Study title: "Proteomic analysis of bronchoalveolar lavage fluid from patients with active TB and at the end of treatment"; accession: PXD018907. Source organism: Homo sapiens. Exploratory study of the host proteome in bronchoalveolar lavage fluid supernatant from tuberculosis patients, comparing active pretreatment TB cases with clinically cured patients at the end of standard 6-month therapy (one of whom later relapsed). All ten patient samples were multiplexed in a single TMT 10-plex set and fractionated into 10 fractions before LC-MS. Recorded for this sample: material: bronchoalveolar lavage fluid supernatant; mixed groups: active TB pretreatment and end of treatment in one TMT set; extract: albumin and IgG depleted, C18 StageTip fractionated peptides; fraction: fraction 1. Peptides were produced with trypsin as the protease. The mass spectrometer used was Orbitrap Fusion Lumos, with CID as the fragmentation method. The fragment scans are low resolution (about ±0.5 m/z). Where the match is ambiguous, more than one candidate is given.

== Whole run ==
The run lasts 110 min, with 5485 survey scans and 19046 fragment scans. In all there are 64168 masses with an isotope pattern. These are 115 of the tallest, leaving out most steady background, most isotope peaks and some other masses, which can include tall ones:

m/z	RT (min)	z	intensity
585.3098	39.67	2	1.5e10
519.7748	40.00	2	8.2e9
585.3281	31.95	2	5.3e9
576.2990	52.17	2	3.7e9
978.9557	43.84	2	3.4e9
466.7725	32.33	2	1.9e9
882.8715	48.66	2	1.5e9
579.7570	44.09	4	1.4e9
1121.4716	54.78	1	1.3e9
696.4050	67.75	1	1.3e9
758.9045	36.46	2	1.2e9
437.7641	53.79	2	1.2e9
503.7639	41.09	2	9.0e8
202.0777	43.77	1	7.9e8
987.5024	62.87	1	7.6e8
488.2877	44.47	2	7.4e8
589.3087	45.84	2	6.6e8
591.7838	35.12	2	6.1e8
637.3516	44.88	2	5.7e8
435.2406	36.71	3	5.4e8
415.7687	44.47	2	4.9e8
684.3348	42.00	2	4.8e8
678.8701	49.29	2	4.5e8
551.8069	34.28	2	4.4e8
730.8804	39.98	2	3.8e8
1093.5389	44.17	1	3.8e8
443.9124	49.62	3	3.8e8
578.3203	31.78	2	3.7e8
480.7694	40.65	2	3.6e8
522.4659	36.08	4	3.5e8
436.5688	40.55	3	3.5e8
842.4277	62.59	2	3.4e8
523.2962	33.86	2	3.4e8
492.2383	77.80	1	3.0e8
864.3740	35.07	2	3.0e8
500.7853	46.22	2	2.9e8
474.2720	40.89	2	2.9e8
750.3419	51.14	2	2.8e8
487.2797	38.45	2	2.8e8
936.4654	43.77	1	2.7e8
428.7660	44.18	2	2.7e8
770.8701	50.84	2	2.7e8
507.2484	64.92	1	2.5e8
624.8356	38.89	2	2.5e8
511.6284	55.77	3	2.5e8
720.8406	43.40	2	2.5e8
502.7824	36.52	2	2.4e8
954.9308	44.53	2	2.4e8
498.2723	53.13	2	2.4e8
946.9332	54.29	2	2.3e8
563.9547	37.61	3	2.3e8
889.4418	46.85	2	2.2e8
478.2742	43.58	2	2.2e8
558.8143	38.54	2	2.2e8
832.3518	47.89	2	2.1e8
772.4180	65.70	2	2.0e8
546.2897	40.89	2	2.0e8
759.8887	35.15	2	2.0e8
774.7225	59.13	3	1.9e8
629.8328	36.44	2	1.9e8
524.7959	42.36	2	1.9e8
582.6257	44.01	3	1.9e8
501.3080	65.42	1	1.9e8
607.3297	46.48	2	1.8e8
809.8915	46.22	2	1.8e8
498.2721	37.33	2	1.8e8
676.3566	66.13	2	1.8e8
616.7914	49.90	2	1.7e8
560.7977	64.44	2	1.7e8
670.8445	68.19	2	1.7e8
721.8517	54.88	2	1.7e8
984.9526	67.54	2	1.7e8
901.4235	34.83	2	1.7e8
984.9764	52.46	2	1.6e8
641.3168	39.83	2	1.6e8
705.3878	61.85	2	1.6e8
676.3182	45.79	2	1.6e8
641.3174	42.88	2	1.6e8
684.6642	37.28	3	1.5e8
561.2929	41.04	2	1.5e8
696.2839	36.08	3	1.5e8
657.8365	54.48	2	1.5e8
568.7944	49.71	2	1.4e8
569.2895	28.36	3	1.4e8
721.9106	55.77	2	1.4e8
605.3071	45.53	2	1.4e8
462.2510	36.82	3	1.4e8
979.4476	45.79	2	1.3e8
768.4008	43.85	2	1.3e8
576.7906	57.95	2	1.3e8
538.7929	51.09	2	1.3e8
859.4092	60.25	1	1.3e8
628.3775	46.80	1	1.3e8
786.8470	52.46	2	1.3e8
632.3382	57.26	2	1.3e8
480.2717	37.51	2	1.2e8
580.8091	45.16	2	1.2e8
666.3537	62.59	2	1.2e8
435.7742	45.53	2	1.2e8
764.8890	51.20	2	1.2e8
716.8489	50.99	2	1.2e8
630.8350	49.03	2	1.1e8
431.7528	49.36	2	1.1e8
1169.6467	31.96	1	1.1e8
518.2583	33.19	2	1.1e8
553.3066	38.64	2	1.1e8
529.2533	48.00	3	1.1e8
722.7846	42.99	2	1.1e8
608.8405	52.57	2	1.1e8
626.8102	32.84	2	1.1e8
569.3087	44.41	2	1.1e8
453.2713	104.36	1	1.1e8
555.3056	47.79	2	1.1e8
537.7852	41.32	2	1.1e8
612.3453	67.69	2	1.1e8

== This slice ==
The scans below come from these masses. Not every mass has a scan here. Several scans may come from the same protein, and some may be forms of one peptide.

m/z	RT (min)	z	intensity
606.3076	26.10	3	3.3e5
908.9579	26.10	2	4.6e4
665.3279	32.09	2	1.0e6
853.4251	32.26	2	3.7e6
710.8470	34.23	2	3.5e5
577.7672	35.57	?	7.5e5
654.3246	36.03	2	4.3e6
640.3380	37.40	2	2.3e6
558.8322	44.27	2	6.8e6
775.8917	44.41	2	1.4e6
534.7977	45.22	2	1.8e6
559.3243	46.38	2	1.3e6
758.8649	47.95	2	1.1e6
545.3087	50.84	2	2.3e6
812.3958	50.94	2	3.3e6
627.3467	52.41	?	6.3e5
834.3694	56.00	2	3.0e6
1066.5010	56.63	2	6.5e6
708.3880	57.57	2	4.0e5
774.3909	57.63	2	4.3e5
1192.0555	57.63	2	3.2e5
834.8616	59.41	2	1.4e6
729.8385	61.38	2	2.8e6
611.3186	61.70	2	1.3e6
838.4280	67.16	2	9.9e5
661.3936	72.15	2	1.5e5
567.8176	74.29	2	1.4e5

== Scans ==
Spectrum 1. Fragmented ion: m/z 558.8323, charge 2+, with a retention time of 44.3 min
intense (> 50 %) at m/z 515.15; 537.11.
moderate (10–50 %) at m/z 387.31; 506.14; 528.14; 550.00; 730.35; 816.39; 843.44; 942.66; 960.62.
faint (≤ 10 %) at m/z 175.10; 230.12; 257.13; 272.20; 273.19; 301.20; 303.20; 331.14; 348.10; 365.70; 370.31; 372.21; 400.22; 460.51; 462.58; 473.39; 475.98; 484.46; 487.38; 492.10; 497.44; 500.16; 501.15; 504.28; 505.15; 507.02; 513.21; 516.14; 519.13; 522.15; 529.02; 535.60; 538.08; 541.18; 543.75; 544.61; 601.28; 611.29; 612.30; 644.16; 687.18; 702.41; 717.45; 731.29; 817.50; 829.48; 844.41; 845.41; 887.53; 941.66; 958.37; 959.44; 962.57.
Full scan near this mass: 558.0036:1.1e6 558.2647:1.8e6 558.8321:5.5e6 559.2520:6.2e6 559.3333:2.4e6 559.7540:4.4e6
What each peak is: 175.10 [y1], 257.13 [y2-NH3], 301.20 [b1], 372.21 [a2], 387.31 [y3], 400.22 [b2], 487.38 [b3], 550.00 [prec-H2O 2+], 601.28 [b4], 612.30 [y5-H2O], 702.41 [a5], 717.45 [y6], 730.35 [b5], 731.29 [b5 iso1], 816.39 [y7], 817.50 [y7 iso1], 843.44 [b6], 844.41 [b6 iso1], 942.66 [b7]
First choice: [TMT6plex]-AVSNEIVR
Est. probability: 0.99
Not ruled out: none

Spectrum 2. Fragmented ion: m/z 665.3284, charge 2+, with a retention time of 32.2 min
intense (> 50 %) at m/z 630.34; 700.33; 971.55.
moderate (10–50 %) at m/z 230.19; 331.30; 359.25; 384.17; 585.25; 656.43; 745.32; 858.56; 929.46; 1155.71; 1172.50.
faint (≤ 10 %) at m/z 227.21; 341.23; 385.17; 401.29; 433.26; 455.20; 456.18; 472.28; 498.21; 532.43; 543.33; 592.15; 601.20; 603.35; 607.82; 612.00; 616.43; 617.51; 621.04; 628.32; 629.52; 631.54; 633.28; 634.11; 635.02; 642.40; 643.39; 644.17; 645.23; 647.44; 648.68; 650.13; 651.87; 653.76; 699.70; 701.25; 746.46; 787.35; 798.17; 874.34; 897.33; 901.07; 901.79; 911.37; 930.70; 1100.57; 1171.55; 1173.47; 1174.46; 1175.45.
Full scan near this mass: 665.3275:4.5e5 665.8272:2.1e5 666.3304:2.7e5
What each peak is: 331.30 [a1], 359.25 [b1], 384.17 [y3-NH3], 385.17 [y3-NH3 iso1], 401.29 [y3], 455.20 [y4-NH3], 472.28 [y4], 543.33 [y5], 585.25 [b3], 630.34 [y6], 656.43 [prec-H2O 2+], 700.33 [b4], 701.25 [b4 iso1], 745.32 [y7], 746.46 [y7 iso1], 787.35 [b5], 858.56 [b6], 874.34 [y8], 911.37 [b7-H2O], 929.46 [b7], 971.55 [y9], 1155.71 [b9]
First choice: [TMT6plex]-EPEDSAAPER
Est. probability: 0.99
Not ruled out: none

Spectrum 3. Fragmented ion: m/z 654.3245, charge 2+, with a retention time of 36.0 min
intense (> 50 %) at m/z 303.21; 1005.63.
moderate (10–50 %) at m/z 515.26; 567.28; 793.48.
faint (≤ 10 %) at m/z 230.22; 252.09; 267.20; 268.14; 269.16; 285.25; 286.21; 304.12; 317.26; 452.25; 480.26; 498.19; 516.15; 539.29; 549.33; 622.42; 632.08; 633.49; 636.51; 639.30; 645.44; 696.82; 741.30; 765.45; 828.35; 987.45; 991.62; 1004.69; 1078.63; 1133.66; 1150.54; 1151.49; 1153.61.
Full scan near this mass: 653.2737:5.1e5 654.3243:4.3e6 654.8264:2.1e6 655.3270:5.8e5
What each peak is: 285.25 [y2-H2O], 286.21 [y2-NH3], 303.21 [y2], 317.26 [b1], 480.26 [b2], 498.19 [y4-NH3], 515.26 [y4], 516.15 [y4 iso1], 567.28 [b3], 636.51 [a4], 645.44 [prec-H2O 2+], 741.30 [y6], 765.45 [a5], 793.48 [b5], 828.35 [y7], 991.62 [y8], 1005.63 [b7], 1133.66 [b8]
First choice: [TMT6plex]-SYSPEPDQR
Est. probability: 0.99
Not ruled out: none

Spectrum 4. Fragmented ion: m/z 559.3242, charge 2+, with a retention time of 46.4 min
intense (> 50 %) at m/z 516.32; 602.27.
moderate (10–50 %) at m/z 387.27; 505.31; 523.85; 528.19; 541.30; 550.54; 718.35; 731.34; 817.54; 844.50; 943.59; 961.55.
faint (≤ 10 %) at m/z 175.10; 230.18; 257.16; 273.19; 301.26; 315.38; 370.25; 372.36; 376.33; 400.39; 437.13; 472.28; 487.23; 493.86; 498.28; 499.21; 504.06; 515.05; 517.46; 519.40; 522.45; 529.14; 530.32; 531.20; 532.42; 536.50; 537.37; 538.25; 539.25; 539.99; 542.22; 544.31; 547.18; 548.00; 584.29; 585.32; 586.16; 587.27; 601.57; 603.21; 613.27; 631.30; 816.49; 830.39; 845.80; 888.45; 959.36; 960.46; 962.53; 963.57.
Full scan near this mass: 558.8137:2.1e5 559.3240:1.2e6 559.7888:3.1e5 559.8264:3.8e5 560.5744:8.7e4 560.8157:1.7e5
Compared with scan 1, this peptide measures about 0.98 Da heavier. The peaks in common include that scan's b1, b3, y1 and y3.
What each peak is: 175.10 [y1], 257.16 [y2-NH3], 273.19 [a1], 301.26 [b1], 370.25 [y3-NH3], 372.36 [a2], 387.27 [y3], 400.39 [b2 or y7-H2O 2+], 487.23 [b3], 498.28 [y4-H2O], 516.32 [y4], 517.46 [y4 iso1], 550.54 [prec-H2O 2+], 584.29 [b4-H2O], 585.32 [b4-NH3], 602.27 [b4], 603.21 [b4 iso1], 613.27 [y5-H2O], 631.30 [y5], 718.35 [y6], 731.34 [b5], 816.49 [a6], 817.54 [y7], 844.50 [b6], 943.59 [b7]
First choice: [TMT6plex]-AVSN[Deamidated]EIVR
Est. probability: 0.99
Not ruled out: none

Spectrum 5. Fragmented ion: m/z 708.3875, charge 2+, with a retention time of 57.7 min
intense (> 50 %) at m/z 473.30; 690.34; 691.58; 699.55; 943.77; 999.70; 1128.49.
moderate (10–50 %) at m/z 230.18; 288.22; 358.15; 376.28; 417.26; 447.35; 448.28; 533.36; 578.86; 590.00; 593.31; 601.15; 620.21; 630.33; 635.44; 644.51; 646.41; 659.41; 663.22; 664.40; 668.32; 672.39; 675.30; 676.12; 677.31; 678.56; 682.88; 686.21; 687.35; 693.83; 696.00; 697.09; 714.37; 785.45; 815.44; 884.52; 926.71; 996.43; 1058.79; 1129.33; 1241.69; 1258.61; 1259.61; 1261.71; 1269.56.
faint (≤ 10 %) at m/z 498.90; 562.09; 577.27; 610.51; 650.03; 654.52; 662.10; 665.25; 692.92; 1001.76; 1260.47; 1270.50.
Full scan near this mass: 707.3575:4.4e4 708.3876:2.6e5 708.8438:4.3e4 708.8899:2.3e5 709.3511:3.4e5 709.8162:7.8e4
What each peak is: 288.22 [y2], 358.15 [b1], 417.26 [y3], 473.30 [b2], 601.15 [b3], 699.55 [prec-H2O 2+], 714.37 [b4], 785.45 [b5], 815.44 [y7], 884.52 [b6], 943.77 [y8], 999.70 [b7], 1058.79 [y9], 1128.49 [b8], 1129.33 [b8 iso1], 1241.69 [b9]
First choice: [TMT6plex]-QN[Deamidated]QIAVDEIR
Est. probability: 0.99
Not ruled out: none

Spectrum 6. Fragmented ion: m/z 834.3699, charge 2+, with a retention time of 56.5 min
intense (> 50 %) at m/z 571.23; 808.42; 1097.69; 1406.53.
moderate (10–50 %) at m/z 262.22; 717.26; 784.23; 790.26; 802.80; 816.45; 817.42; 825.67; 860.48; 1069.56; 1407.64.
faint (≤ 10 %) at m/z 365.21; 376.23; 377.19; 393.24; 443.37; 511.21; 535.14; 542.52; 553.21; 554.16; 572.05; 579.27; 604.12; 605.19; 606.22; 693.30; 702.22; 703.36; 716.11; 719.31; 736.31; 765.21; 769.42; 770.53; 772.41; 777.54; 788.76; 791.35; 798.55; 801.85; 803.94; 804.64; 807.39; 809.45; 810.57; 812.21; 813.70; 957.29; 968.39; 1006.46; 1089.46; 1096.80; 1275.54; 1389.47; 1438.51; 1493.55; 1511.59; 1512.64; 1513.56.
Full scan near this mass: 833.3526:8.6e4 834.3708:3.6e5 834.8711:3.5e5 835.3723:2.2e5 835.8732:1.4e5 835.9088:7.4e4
What each peak is: 262.22 [y2], 365.21 [a1], 377.19 [y3], 393.24 [b1], 553.21 [y5-H2O], 571.23 [y5], 572.05 [y5 iso1], 579.27 [b2], 693.30 [b3], 790.26 [b4-H2O], 808.42 [b4], 809.45 [b4 iso1], 825.67 [prec-H2O 2+], 860.48 [y7], 957.29 [y8-H2O], 968.39 [b5], 1069.56 [a6], 1089.46 [y9], 1097.69 [b6], 1275.54 [y10], 1389.47 [b9-NH3], 1406.53 [b9], 1407.64 [b9 iso1], 1493.55 [b10]
First choice: [TMT6plex]-YWNDC[Carbamidomethyl]EPPDSR
Est. probability: 0.99
Not ruled out: none

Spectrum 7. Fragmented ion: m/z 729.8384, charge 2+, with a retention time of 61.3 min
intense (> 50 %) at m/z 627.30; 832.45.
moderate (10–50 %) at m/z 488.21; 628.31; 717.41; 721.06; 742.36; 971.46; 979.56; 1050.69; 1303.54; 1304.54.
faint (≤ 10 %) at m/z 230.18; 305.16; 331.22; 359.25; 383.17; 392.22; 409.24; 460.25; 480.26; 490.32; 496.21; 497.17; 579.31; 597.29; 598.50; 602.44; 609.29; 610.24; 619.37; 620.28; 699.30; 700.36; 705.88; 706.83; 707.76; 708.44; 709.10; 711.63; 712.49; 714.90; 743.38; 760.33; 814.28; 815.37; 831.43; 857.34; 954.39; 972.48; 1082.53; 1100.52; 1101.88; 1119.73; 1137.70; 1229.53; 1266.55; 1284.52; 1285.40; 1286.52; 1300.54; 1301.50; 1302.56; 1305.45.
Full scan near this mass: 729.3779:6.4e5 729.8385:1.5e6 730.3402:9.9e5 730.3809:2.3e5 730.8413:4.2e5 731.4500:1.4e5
What each peak is: 331.22 [a1], 359.25 [b1], 392.22 [y3-NH3], 409.24 [y3], 460.25 [a2], 480.26 [y4], 488.21 [b2], 602.44 [b3], 609.29 [y5-H2O], 610.24 [y5-NH3], 627.30 [y5], 628.31 [y5 iso1], 699.30 [b4-H2O], 717.41 [b4], 721.06 [prec-H2O 2+], 742.36 [y6], 743.38 [y6 iso1], 815.37 [b5-NH3], 832.45 [b5], 857.34 [y7], 954.39 [y8-NH3], 971.46 [y8], 972.48 [y8 iso1], 979.56 [b6], 1050.69 [b7], 1100.52 [y9], 1137.70 [b8], 1266.55 [b9-H2O], 1284.52 [b9], 1285.40 [b9 iso1]
First choice: [TMT6plex]-EENDDFASFR
Est. probability: 0.99
Not ruled out: none

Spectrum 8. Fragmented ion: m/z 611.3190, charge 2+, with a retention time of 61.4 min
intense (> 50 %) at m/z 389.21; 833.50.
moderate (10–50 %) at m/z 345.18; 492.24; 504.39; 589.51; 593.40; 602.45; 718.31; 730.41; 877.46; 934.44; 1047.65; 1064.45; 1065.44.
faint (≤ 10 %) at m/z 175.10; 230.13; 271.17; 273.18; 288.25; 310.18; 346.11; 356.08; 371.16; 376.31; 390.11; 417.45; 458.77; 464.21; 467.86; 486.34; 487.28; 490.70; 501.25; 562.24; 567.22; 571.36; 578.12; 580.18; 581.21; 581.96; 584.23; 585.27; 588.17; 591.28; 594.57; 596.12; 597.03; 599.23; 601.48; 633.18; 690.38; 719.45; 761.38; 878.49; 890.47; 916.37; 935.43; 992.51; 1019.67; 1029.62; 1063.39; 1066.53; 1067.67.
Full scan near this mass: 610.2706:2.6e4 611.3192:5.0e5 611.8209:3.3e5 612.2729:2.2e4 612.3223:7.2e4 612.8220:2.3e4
What each peak is: 175.10 [y1], 271.17 [y2-NH3], 288.25 [y2], 345.18 [b1], 389.21 [y3], 390.11 [y3 iso1], 464.21 [a2], 486.34 [y4-H2O], 492.24 [b2], 504.39 [y4], 571.36 [b3-H2O], 589.51 [b3], 602.45 [prec-H2O 2+], 690.38 [a4], 718.31 [b4], 719.45 [b4 iso1], 730.41 [y6], 833.50 [b5], 877.46 [y7], 878.49 [y7 iso1], 916.37 [b6-H2O], 934.44 [b6], 935.43 [b6 iso1], 1029.62 [b7-H2O], 1047.65 [b7]
First choice: [TMT6plex]-DFPEDTLR
Est. probability: 0.99
Not ruled out: none

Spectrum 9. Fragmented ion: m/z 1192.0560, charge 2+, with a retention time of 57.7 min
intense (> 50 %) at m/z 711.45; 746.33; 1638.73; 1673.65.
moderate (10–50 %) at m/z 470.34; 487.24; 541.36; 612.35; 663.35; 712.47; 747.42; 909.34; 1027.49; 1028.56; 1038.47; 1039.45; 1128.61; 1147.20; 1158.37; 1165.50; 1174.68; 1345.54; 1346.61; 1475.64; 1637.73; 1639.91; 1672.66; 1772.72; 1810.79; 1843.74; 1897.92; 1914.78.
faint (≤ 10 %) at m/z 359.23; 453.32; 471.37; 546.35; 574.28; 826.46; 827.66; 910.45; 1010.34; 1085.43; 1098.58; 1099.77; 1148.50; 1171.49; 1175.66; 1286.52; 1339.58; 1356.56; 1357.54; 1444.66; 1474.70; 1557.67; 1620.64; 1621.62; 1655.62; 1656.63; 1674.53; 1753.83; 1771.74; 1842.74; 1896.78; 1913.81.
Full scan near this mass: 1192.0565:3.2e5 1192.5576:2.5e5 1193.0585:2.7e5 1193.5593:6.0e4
What each peak is: 359.23 [b1], 453.32 [y4-NH3], 470.34 [y4], 471.37 [y4 iso1], 487.24 [b2], 541.36 [y5], 546.35 [a3], 574.28 [b3], 612.35 [y6], 711.45 [y7], 712.47 [y7 iso1], 746.33 [b5], 747.42 [b5 iso1], 826.46 [y8], 909.34 [b6], 910.45 [b6 iso1], 1027.49 [y10], 1028.56 [y10 iso1], 1038.47 [b7], 1098.58 [y11], 1339.58 [b10-NH3], 1345.54 [y13], 1356.56 [b10], 1474.70 [y14], 1557.67 [b12], 1620.64 [y15-NH3], 1621.62 [y15-NH3 iso1], 1637.73 [y15], 1655.62 [b13-NH3], 1656.63 [b13-NH3 iso1], 1672.66 [b13], 1753.83 [b14-H2O], 1771.74 [b14], 1842.74 [b15], 1913.81 [b16]
First choice: [TMT6plex]-EQSGDYEC[Carbamidomethyl]SASNDVAAPVVR
Est. probability: 0.99
Not ruled out: none

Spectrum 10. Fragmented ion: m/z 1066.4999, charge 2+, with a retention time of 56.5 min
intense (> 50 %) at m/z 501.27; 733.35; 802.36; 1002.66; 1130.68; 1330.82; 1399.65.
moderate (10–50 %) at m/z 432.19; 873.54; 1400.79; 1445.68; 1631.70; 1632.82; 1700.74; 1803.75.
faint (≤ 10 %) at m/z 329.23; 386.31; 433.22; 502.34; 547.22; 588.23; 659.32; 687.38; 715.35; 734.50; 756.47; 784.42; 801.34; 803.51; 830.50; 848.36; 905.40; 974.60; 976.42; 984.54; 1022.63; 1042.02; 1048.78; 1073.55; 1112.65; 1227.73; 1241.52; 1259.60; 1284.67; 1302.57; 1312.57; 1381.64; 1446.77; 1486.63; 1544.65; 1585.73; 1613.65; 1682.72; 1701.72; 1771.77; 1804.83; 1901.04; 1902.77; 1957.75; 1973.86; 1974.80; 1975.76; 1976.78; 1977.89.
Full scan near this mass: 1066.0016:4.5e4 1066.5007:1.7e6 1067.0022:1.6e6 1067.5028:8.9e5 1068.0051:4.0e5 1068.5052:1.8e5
What each peak is: 329.23 [b1], 386.31 [b2], 432.19 [y4], 433.22 [y4 iso1], 501.27 [b3], 502.34 [b3 iso1], 547.22 [y5], 588.23 [b4], 659.32 [a5], 687.38 [b5], 715.35 [y7-H2O], 733.35 [y7], 734.50 [y7 iso1], 784.42 [b6-H2O], 802.36 [b6], 803.51 [b6 iso1], 830.50 [y8-H2O], 848.36 [y8], 873.54 [b7], 905.40 [y9], 974.60 [a8], 976.42 [y10], 984.54 [b8-H2O], 1002.66 [b8], 1073.55 [y11], 1130.68 [y12], 1227.73 [b11], 1241.52 [y13-H2O], 1259.60 [y13], 1284.67 [b12], 1312.57 [y14-H2O], 1330.82 [y14], 1381.64 [b13-H2O], 1399.65 [b13], 1400.79 [b13 iso1], 1445.68 [y15], 1446.77 [y15 iso1], 1486.63 [b14], 1544.65 [y16], 1585.73 [b15], 1613.65 [y17-H2O], 1631.70 [y17], 1632.82 [y17 iso1], 1682.72 [b16-H2O], 1700.74 [b16], 1701.72 [b16 iso1], 1771.77 [b17], 1803.75 [y19], 1804.83 [y19 iso1], 1901.04 [b18], 1957.75 [b19]
First choice: [TMT6plex]-VGDSVDAEGPAGDSVDAEGR
Est. probability: 0.99
Not ruled out: none

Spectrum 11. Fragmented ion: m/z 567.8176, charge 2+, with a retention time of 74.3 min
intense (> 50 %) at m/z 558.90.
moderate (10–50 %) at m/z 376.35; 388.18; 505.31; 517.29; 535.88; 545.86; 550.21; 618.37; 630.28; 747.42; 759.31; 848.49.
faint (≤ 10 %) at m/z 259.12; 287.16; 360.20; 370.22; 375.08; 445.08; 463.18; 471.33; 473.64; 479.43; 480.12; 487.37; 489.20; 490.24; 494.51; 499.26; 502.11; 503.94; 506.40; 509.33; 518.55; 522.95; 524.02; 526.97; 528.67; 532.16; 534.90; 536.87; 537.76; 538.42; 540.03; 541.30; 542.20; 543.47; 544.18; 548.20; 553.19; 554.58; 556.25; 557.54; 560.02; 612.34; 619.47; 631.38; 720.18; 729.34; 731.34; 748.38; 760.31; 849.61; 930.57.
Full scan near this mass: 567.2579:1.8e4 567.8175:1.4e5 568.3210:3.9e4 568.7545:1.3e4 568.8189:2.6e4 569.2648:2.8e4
What each peak is: 259.12 [a2], 287.16 [b2], 360.20 [a3], 370.22 [b3-H2O], 376.35 [y1], 388.18 [b3], 487.37 [y2-H2O], 489.20 [a4], 499.26 [b4-H2O], 505.31 [y2], 506.40 [y2 iso1], 517.29 [b4], 558.90 [prec-H2O 2+], 612.34 [b5-H2O], 618.37 [y3], 619.47 [y3 iso1], 630.28 [b5], 631.38 [b5 iso1], 729.34 [y4-H2O], 731.34 [a6], 747.42 [y4], 748.38 [y4 iso1], 759.31 [b6], 760.31 [b6 iso1], 848.49 [y5], 849.61 [y5 iso1]
First choice: [Acetyl]-MLTELEK[TMT6plex]
Est. probability: 0.99
Not ruled out: none

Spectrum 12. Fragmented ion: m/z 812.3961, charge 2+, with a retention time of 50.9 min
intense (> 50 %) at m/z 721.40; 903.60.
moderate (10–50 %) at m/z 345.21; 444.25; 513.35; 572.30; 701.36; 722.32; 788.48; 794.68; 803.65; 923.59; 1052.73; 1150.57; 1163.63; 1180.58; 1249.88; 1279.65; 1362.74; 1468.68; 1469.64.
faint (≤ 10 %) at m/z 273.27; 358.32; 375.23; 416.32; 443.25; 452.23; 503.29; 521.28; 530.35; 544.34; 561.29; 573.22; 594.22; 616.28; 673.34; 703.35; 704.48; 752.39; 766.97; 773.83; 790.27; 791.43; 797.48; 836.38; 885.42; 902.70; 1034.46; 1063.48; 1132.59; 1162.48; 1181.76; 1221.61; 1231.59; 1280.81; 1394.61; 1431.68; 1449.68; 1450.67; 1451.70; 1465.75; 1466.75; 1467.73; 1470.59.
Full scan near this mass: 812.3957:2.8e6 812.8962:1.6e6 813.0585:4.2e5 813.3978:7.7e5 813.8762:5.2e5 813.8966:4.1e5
What each peak is: 345.21 [b1], 358.32 [y3-NH3], 375.23 [y3], 416.32 [a2], 444.25 [b2], 561.29 [y5], 572.30 [b3], 573.22 [b3 iso1], 673.34 [a4], 701.36 [b4], 703.35 [y6-H2O], 704.48 [y6-NH3], 721.40 [y6], 722.32 [y6 iso1], 788.48 [b5], 803.65 [prec-H2O 2+], 836.38 [y7], 885.42 [b6-H2O], 903.60 [b6], 923.59 [y8], 1034.46 [y9-H2O], 1052.73 [y9], 1063.48 [b7], 1132.59 [b8-H2O], 1150.57 [b8], 1162.48 [y10-H2O], 1163.63 [y10-NH3], 1180.58 [y10], 1181.76 [y10 iso1], 1221.61 [a9], 1231.59 [b9-H2O], 1249.88 [b9], 1279.65 [y11], 1280.81 [y11 iso1], 1362.74 [b10], 1431.68 [b11-H2O], 1449.68 [b11], 1450.67 [b11 iso1]
First choice: [TMT6plex]-DVQESDC[Carbamidomethyl]SVLSR
Est. probability: 0.99
Not ruled out: none

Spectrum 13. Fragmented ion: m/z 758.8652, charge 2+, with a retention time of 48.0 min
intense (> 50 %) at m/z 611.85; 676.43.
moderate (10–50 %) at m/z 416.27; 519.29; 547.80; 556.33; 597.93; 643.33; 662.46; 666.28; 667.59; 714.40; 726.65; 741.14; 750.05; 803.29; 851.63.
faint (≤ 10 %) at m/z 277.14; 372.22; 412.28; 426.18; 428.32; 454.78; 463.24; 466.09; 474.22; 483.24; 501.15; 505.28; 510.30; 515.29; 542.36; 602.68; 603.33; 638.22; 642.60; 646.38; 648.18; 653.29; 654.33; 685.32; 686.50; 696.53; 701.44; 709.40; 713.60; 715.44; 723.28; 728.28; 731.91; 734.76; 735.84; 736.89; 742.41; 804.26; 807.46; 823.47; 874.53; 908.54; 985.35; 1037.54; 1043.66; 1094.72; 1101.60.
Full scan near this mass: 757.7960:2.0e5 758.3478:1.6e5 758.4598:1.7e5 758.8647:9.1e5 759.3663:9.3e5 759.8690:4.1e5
What each peak is: 277.14 [y2-H2O], 416.27 [b2], 426.18 [b6 2+], 454.78 [b7 2+], 463.24 [y4-NH3], 515.29 [b3], 519.29 [b8 2+], 547.80 [b9 2+], 611.85 [b10 2+], 643.33 [b4], 666.28 [y6], 676.43 [b11 2+], 696.53 [b5-H2O], 714.40 [b5], 715.44 [b5 iso1], 750.05 [prec-H2O 2+], 803.29 [y7], 804.26 [y7 iso1], 823.47 [a6], 851.63 [b6], 874.53 [y8], 908.54 [b7], 985.35 [y9-NH3], 1037.54 [b8], 1101.60 [y10]
First choice: [TMT6plex]-ADVQAHGEGQEF
Est. probability: 0.99
Not ruled out: none

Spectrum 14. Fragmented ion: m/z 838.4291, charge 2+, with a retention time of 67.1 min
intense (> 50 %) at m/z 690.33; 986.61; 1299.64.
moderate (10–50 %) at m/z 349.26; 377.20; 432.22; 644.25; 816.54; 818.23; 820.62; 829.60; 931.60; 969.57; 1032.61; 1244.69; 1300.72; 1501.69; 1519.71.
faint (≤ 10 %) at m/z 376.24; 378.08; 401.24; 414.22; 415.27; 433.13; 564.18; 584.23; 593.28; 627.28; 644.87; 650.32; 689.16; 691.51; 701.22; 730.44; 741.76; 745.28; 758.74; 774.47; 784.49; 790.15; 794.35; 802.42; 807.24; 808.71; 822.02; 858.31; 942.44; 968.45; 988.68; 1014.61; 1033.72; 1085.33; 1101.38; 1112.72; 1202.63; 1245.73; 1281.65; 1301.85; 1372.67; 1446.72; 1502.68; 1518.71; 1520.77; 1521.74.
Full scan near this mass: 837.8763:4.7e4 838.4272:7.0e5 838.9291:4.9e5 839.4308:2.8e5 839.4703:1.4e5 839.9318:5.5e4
What each peak is: 349.26 [a1], 377.20 [b1], 378.08 [b1 iso1], 414.22 [y3-H2O], 432.22 [y3], 433.13 [y3 iso1], 627.28 [y5-NH3], 644.25 [y5], 650.32 [y11 2+], 690.33 [b4], 691.51 [b4 iso1], 745.28 [y6], 818.23 [b5], 829.60 [prec-H2O 2+], 931.60 [b6], 968.45 [y8-H2O], 986.61 [y8], 1014.61 [b7-H2O], 1032.61 [b7], 1033.72 [b7 iso1], 1202.63 [y10], 1244.69 [b9], 1245.73 [b9 iso1], 1281.65 [y11-H2O], 1299.64 [y11], 1300.72 [y11 iso1], 1372.67 [b10], 1501.69 [b11], 1502.68 [b11 iso1]
First choice: [TMT6plex]-FPTDQLTPDQER
Est. probability: 0.99
Not ruled out: none

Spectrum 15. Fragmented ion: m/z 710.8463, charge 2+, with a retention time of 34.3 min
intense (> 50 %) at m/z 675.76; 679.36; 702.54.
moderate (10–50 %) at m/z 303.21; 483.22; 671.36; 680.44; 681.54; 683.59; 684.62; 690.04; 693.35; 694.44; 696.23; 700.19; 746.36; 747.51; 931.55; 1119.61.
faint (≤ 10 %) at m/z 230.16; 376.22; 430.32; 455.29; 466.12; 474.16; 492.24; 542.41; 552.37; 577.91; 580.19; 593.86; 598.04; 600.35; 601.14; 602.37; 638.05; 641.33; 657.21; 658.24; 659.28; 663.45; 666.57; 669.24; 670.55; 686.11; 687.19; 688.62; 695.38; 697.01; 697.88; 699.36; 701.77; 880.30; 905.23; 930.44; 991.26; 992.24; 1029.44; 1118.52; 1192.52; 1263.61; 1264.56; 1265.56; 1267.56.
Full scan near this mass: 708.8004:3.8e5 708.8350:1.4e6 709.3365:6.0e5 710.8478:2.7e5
What each peak is: 303.21 [y3], 430.32 [b2], 657.21 [y6-H2O], 658.24 [y6-NH3], 746.36 [b6], 747.51 [b6 iso1], 1118.52 [b9]
First choice: [TMT6plex]-SLSGGDQEDAGR
Est. probability: 0.30
Not ruled out: none

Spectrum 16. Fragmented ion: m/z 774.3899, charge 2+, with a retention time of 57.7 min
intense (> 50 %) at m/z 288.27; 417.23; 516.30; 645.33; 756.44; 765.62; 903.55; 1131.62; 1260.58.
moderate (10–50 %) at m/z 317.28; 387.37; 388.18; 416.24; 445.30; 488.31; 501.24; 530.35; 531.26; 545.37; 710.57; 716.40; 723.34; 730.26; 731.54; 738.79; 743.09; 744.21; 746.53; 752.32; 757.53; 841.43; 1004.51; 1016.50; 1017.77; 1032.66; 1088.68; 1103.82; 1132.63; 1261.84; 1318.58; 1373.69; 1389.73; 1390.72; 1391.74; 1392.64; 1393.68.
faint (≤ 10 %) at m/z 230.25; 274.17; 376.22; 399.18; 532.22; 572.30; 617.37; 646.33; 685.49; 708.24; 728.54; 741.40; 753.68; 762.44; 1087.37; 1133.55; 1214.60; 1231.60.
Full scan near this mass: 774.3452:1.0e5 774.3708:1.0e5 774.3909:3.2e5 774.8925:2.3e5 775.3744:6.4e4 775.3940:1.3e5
What each peak is: 288.27 [y2], 317.28 [b1], 417.23 [y3], 445.30 [b2], 488.31 [a3], 516.30 [b3], 617.37 [a4], 645.33 [y5 or b4], 756.44 [b5-H2O], 757.53 [b5-H2O iso1], 765.62 [prec-H2O 2+], 903.55 [y7], 1016.50 [b7], 1131.62 [b8], 1132.63 [b8 iso1], 1214.60 [y10-NH3], 1231.60 [y10], 1260.58 [b9], 1373.69 [b10]
First choice: [TMT6plex]-SQAEEEIDEIR
Est. probability: 0.99
Not ruled out: none

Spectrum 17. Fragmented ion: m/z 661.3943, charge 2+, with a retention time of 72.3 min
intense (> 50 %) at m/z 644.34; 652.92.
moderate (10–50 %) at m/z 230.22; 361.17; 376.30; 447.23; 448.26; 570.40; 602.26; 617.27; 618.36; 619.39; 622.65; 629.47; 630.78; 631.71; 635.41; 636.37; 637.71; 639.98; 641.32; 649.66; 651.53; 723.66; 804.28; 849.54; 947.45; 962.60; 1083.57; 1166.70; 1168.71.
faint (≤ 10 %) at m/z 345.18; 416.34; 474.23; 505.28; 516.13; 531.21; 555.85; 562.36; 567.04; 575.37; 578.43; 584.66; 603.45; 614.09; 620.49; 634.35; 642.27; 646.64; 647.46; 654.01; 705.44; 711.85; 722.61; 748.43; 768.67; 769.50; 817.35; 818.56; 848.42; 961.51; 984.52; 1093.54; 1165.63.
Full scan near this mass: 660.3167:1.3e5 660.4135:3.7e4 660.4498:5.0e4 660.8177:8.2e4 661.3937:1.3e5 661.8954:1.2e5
Compared with scan 11, the neutral mass is about 187.15 Da heavier. Recurring here: that scan's y1, y2 and y5. Moved by the same mass: that scan's b2 to 474.23, b3 to 575.37, b5 to 817.35.
What each peak is: 361.17 [b1], 376.30 [y1], 474.23 [b2], 505.28 [y2], 575.37 [b3], 817.35 [b5], 848.42 [y5], 961.51 [y6]
First choice: [TMT6plex]-MLTELEK[TMT6plex]
Est. probability: 0.98
Not ruled out: none

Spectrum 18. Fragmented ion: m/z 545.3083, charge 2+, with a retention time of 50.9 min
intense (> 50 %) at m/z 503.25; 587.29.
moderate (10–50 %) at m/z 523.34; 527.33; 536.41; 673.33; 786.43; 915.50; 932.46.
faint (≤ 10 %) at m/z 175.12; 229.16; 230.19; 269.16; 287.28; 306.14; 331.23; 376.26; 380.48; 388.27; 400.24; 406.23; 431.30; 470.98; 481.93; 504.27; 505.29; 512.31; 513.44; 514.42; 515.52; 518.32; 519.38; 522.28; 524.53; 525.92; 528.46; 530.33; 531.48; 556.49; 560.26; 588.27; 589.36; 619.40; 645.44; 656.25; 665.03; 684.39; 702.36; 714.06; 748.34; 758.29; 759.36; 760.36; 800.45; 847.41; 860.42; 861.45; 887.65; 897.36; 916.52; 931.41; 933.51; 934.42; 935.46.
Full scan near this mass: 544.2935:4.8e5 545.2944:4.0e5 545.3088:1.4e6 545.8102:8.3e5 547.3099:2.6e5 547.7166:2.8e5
What each peak is: 175.12 [y1], 331.23 [b1], 388.27 [b2], 400.24 [y3-NH3], 503.25 [b3], 504.27 [b3 iso1], 512.31 [y4-H2O], 513.44 [y4-H2O iso1], 530.33 [y4], 536.41 [prec-H2O 2+], 560.26 [b4], 587.29 [y5], 588.27 [y5 iso1], 656.25 [b5-NH3], 673.33 [b5], 684.39 [y6-H2O], 702.36 [y6], 759.36 [y7], 760.36 [y7 iso1], 786.43 [b6], 897.36 [b7-H2O], 915.50 [b7], 916.52 [b7 iso1]
First choice: [TMT6plex]-TGN[Deamidated]GLLER
Est. probability: 0.99
Not ruled out: none

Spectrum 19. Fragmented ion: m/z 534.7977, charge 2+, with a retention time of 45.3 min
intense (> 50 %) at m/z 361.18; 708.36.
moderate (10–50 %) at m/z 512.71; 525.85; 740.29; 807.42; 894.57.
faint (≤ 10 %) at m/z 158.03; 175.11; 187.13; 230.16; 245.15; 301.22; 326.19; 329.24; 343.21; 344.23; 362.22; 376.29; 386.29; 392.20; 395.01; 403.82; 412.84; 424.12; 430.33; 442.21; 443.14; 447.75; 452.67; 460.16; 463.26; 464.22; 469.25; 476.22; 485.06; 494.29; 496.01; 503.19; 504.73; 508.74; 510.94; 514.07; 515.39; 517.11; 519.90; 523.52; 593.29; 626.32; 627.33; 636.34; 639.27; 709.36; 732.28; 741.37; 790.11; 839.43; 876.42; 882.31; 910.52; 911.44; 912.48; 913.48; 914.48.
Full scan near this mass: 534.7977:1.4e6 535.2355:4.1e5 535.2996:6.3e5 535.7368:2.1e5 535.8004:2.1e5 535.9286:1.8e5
What each peak is: 175.11 [y1], 245.15 [y2-NH3], 301.22 [a1], 329.24 [b1], 343.21 [y3-H2O], 361.18 [y3], 362.22 [y3 iso1], 430.33 [b2], 525.85 [prec-H2O 2+], 593.29 [b3], 639.27 [y5], 708.36 [b4], 709.36 [b4 iso1], 740.29 [y6], 741.37 [y6 iso1], 807.42 [b5], 894.57 [b6]
First choice: [TMT6plex]-VTYDVSR
Est. probability: 0.99
Not ruled out: none

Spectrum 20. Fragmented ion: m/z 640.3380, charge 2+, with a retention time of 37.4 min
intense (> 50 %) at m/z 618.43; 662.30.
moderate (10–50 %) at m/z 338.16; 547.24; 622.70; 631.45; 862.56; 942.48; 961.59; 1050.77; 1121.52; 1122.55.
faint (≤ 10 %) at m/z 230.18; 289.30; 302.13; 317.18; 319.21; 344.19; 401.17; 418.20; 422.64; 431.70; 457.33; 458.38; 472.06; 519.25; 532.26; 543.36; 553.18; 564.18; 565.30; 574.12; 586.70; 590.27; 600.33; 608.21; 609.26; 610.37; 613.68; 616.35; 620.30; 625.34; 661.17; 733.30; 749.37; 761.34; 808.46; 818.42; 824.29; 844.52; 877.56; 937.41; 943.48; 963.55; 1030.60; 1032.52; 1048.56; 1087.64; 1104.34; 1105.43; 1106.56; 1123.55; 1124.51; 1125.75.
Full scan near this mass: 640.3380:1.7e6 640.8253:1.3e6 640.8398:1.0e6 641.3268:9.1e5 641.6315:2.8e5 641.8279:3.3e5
What each peak is: 302.13 [y3-NH3], 317.18 [b1], 319.21 [y3], 547.24 [b3], 600.33 [y6-H2O], 618.43 [y6], 631.45 [prec-H2O 2+], 662.30 [b4], 733.30 [y7], 761.34 [b5], 844.52 [b6-H2O or y8-H2O], 862.56 [y8 or b6], 961.59 [b7], 963.55 [y9], 1048.56 [b8], 1087.64 [b9-H2O], 1105.43 [b9], 1106.56 [b9 iso1]
First choice: [TMT6plex]-STEDVTVSGR
Est. probability: 0.99
Not ruled out: none

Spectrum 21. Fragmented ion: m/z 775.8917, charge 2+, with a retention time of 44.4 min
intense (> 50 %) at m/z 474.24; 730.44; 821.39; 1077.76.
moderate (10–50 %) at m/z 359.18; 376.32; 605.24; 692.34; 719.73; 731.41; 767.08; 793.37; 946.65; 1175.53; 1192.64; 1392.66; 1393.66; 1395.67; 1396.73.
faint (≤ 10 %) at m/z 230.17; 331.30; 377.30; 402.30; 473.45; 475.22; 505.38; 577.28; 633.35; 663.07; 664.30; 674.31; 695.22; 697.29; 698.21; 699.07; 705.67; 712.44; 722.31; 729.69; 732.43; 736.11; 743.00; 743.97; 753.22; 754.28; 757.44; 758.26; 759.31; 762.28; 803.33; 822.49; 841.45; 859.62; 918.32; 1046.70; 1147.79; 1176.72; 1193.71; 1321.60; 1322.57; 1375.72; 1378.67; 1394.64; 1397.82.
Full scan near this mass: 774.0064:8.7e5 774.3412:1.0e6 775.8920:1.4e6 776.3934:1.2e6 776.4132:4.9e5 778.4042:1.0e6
What each peak is: 331.30 [a1], 359.18 [b1], 376.32 [y1], 377.30 [y1 iso1], 474.24 [b2], 475.22 [b2 iso1], 505.38 [y2], 577.28 [a3], 605.24 [b3], 633.35 [y3], 674.31 [b4-H2O], 692.34 [b4], 712.44 [y4-H2O], 730.44 [y4], 731.41 [y4 iso1], 767.08 [prec-H2O 2+], 793.37 [a5], 803.33 [b5-H2O], 821.39 [b5], 822.49 [b5 iso1], 841.45 [y5-H2O], 859.62 [y5], 918.32 [b6], 946.65 [y6], 1046.70 [b7], 1077.76 [y7], 1175.53 [b8], 1176.72 [b8 iso1], 1192.64 [y8], 1193.71 [y8 iso1]
First choice: [TMT6plex]-EDMSEPQEK[TMT6plex]
Est. probability: 0.99
Not ruled out: none

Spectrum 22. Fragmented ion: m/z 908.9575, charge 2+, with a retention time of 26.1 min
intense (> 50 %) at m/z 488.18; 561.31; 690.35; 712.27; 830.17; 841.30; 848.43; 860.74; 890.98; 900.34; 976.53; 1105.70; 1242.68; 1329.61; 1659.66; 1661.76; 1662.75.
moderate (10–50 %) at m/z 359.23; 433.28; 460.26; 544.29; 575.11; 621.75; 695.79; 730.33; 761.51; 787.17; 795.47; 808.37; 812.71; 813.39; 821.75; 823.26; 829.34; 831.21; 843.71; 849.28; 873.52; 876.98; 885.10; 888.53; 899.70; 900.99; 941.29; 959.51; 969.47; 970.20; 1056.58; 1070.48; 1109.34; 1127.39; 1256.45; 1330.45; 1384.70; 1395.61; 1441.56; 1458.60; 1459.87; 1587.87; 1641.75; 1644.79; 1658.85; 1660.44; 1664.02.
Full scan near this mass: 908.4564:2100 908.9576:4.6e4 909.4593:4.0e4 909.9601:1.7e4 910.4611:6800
What each peak is: 359.23 [b1], 433.28 [y2], 460.26 [a2], 488.18 [b2], 544.29 [y3-NH3 or y8-H2O 2+], 561.31 [y3], 575.11 [b3], 621.75 [y9 2+], 690.35 [y4], 712.27 [b4], 761.51 [y5], 813.39 [a5], 823.26 [b5-H2O], 841.30 [b5], 848.43 [y6], 849.28 [y6 iso1], 900.34 [prec-H2O 2+], 969.47 [b6], 976.53 [y7], 1056.58 [b7], 1105.70 [y8], 1109.34 [b8-H2O], 1127.39 [b8], 1242.68 [y9], 1256.45 [b9], 1329.61 [y10], 1330.45 [y10 iso1], 1384.70 [b10], 1441.56 [b11], 1458.60 [y11]
First choice: [TMT6plex]-EESHEQSAEQGK[TMT6plex]
Est. probability: 0.99
Not ruled out: none

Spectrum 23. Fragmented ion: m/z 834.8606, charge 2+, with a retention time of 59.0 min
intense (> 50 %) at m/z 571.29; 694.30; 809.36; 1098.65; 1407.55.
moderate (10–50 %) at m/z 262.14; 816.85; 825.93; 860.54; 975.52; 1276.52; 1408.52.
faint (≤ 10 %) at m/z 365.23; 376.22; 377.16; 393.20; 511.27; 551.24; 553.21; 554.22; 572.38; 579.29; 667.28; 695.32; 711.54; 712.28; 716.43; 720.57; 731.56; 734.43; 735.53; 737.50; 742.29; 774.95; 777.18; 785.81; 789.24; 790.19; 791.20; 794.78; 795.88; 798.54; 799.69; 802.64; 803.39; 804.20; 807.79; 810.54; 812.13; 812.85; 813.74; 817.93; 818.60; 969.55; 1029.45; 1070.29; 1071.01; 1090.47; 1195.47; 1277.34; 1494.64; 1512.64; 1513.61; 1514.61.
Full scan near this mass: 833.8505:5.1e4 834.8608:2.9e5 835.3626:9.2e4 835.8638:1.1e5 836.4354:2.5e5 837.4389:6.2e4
Against scan 6, the neutral mass is about 0.98 Da heavier. The peaks in common include scan 6's b1, b2, y2, y3, y5 and y7.
What each peak is: 262.14 [y2], 365.23 [a1], 377.16 [y3], 393.20 [b1], 551.24 [a2], 553.21 [y5-H2O], 554.22 [y5-NH3], 571.29 [y5], 572.38 [y5 iso1], 579.29 [b2], 694.30 [b3], 695.32 [b3 iso1], 809.36 [b4], 810.54 [b4 iso1], 825.93 [prec-H2O 2+], 860.54 [y7], 969.55 [b5], 975.52 [y8], 1090.47 [y9], 1098.65 [b6], 1195.47 [b7], 1276.52 [y10], 1277.34 [y10 iso1], 1407.55 [b9], 1408.52 [b9 iso1], 1494.64 [b10]
First choice: [TMT6plex]-YWN[Deamidated]DC[Carbamidomethyl]EPPDSR
Est. probability: 0.99
Not ruled out: none

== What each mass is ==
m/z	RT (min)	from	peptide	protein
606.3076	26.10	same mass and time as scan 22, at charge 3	[TMT6plex]-EESHEQSAEQGK[TMT6plex]	SPARCL1
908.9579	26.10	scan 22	[TMT6plex]-EESHEQSAEQGK[TMT6plex]	SPARCL1
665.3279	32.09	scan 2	[TMT6plex]-EPEDSAAPER	CLIC6
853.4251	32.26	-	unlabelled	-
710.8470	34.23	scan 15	[TMT6plex]-SLSGGDQEDAGR (only a guess)	NAGK, if the peptide is right
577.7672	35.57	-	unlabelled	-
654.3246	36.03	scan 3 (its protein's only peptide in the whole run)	[TMT6plex]-SYSPEPDQR	TPP1 (rests on one peptide)
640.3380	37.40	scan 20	[TMT6plex]-STEDVTVSGR	CLIC6
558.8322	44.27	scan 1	[TMT6plex]-AVSNEIVR	MPO
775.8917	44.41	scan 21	[TMT6plex]-EDMSEPQEK[TMT6plex]	SPARCL1
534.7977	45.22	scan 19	[TMT6plex]-VTYDVSR	ITIH1
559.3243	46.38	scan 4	[TMT6plex]-AVSN[Deamidated]EIVR	MPO
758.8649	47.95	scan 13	[TMT6plex]-ADVQAHGEGQEF	ITIH1
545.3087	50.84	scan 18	[TMT6plex]-TGN[Deamidated]GLLER	PROM1
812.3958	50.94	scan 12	[TMT6plex]-DVQESDC[Carbamidomethyl]SVLSR	HRG
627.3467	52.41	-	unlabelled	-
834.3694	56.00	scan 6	[TMT6plex]-YWNDC[Carbamidomethyl]EPPDSR	HRG
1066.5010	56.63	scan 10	[TMT6plex]-VGDSVDAEGPAGDSVDAEGR	CLIC6
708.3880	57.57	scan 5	[TMT6plex]-QN[Deamidated]QIAVDEIR	MPO
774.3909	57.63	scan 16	[TMT6plex]-SQAEEEIDEIR	FKBP15
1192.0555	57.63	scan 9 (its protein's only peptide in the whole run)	[TMT6plex]-EQSGDYEC[Carbamidomethyl]SASNDVAAPVVR	NTM (rests on one peptide)
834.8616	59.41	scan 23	[TMT6plex]-YWN[Deamidated]DC[Carbamidomethyl]EPPDSR	HRG
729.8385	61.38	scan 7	[TMT6plex]-EENDDFASFR	HRG
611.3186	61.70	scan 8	[TMT6plex]-DFPEDTLR	PROM1
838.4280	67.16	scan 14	[TMT6plex]-FPTDQLTPDQER	MPO
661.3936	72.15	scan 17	[TMT6plex]-MLTELEK[TMT6plex]	S100A8
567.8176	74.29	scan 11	[Acetyl]-MLTELEK[TMT6plex]	S100A8

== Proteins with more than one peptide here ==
- Scans 1, 4, 5 and 14: 3 peptides of Myeloperoxidase (MPO, P05164). These scans cover residues 229-248 and 560-569 of its 745 residues.
- Scans 2, 10 and 20: 3 peptides of Chloride intracellular channel protein 6 (CLIC6, Q96NY7). These scans cover residues 128-137, 226-245 and 619-628 of its 704 residues.
- Scans 6, 7, 12 and 23: 3 peptides of Histidine-rich glycoprotein (HRG, P04196). These scans cover residues 72-83, 85-95 and 167-176 of its 525 residues.
- Scans 8 and 18: 2 peptides of Prominin-1 (PROM1, O43490). These scans cover residues 70-77 and 705-712 of its 865 residues.
- Scans 13 and 19: 2 peptides of Inter-alpha-trypsin inhibitor heavy chain H1 (ITIH1, P19827). These scans cover residues 258-264 and 525-536 of its 911 residues.
- Scans 21 and 22: 2 peptides of SPARC-like protein 1 (SPARCL1, Q14515). These scans cover residues 78-89 and 124-132 of its 664 residues.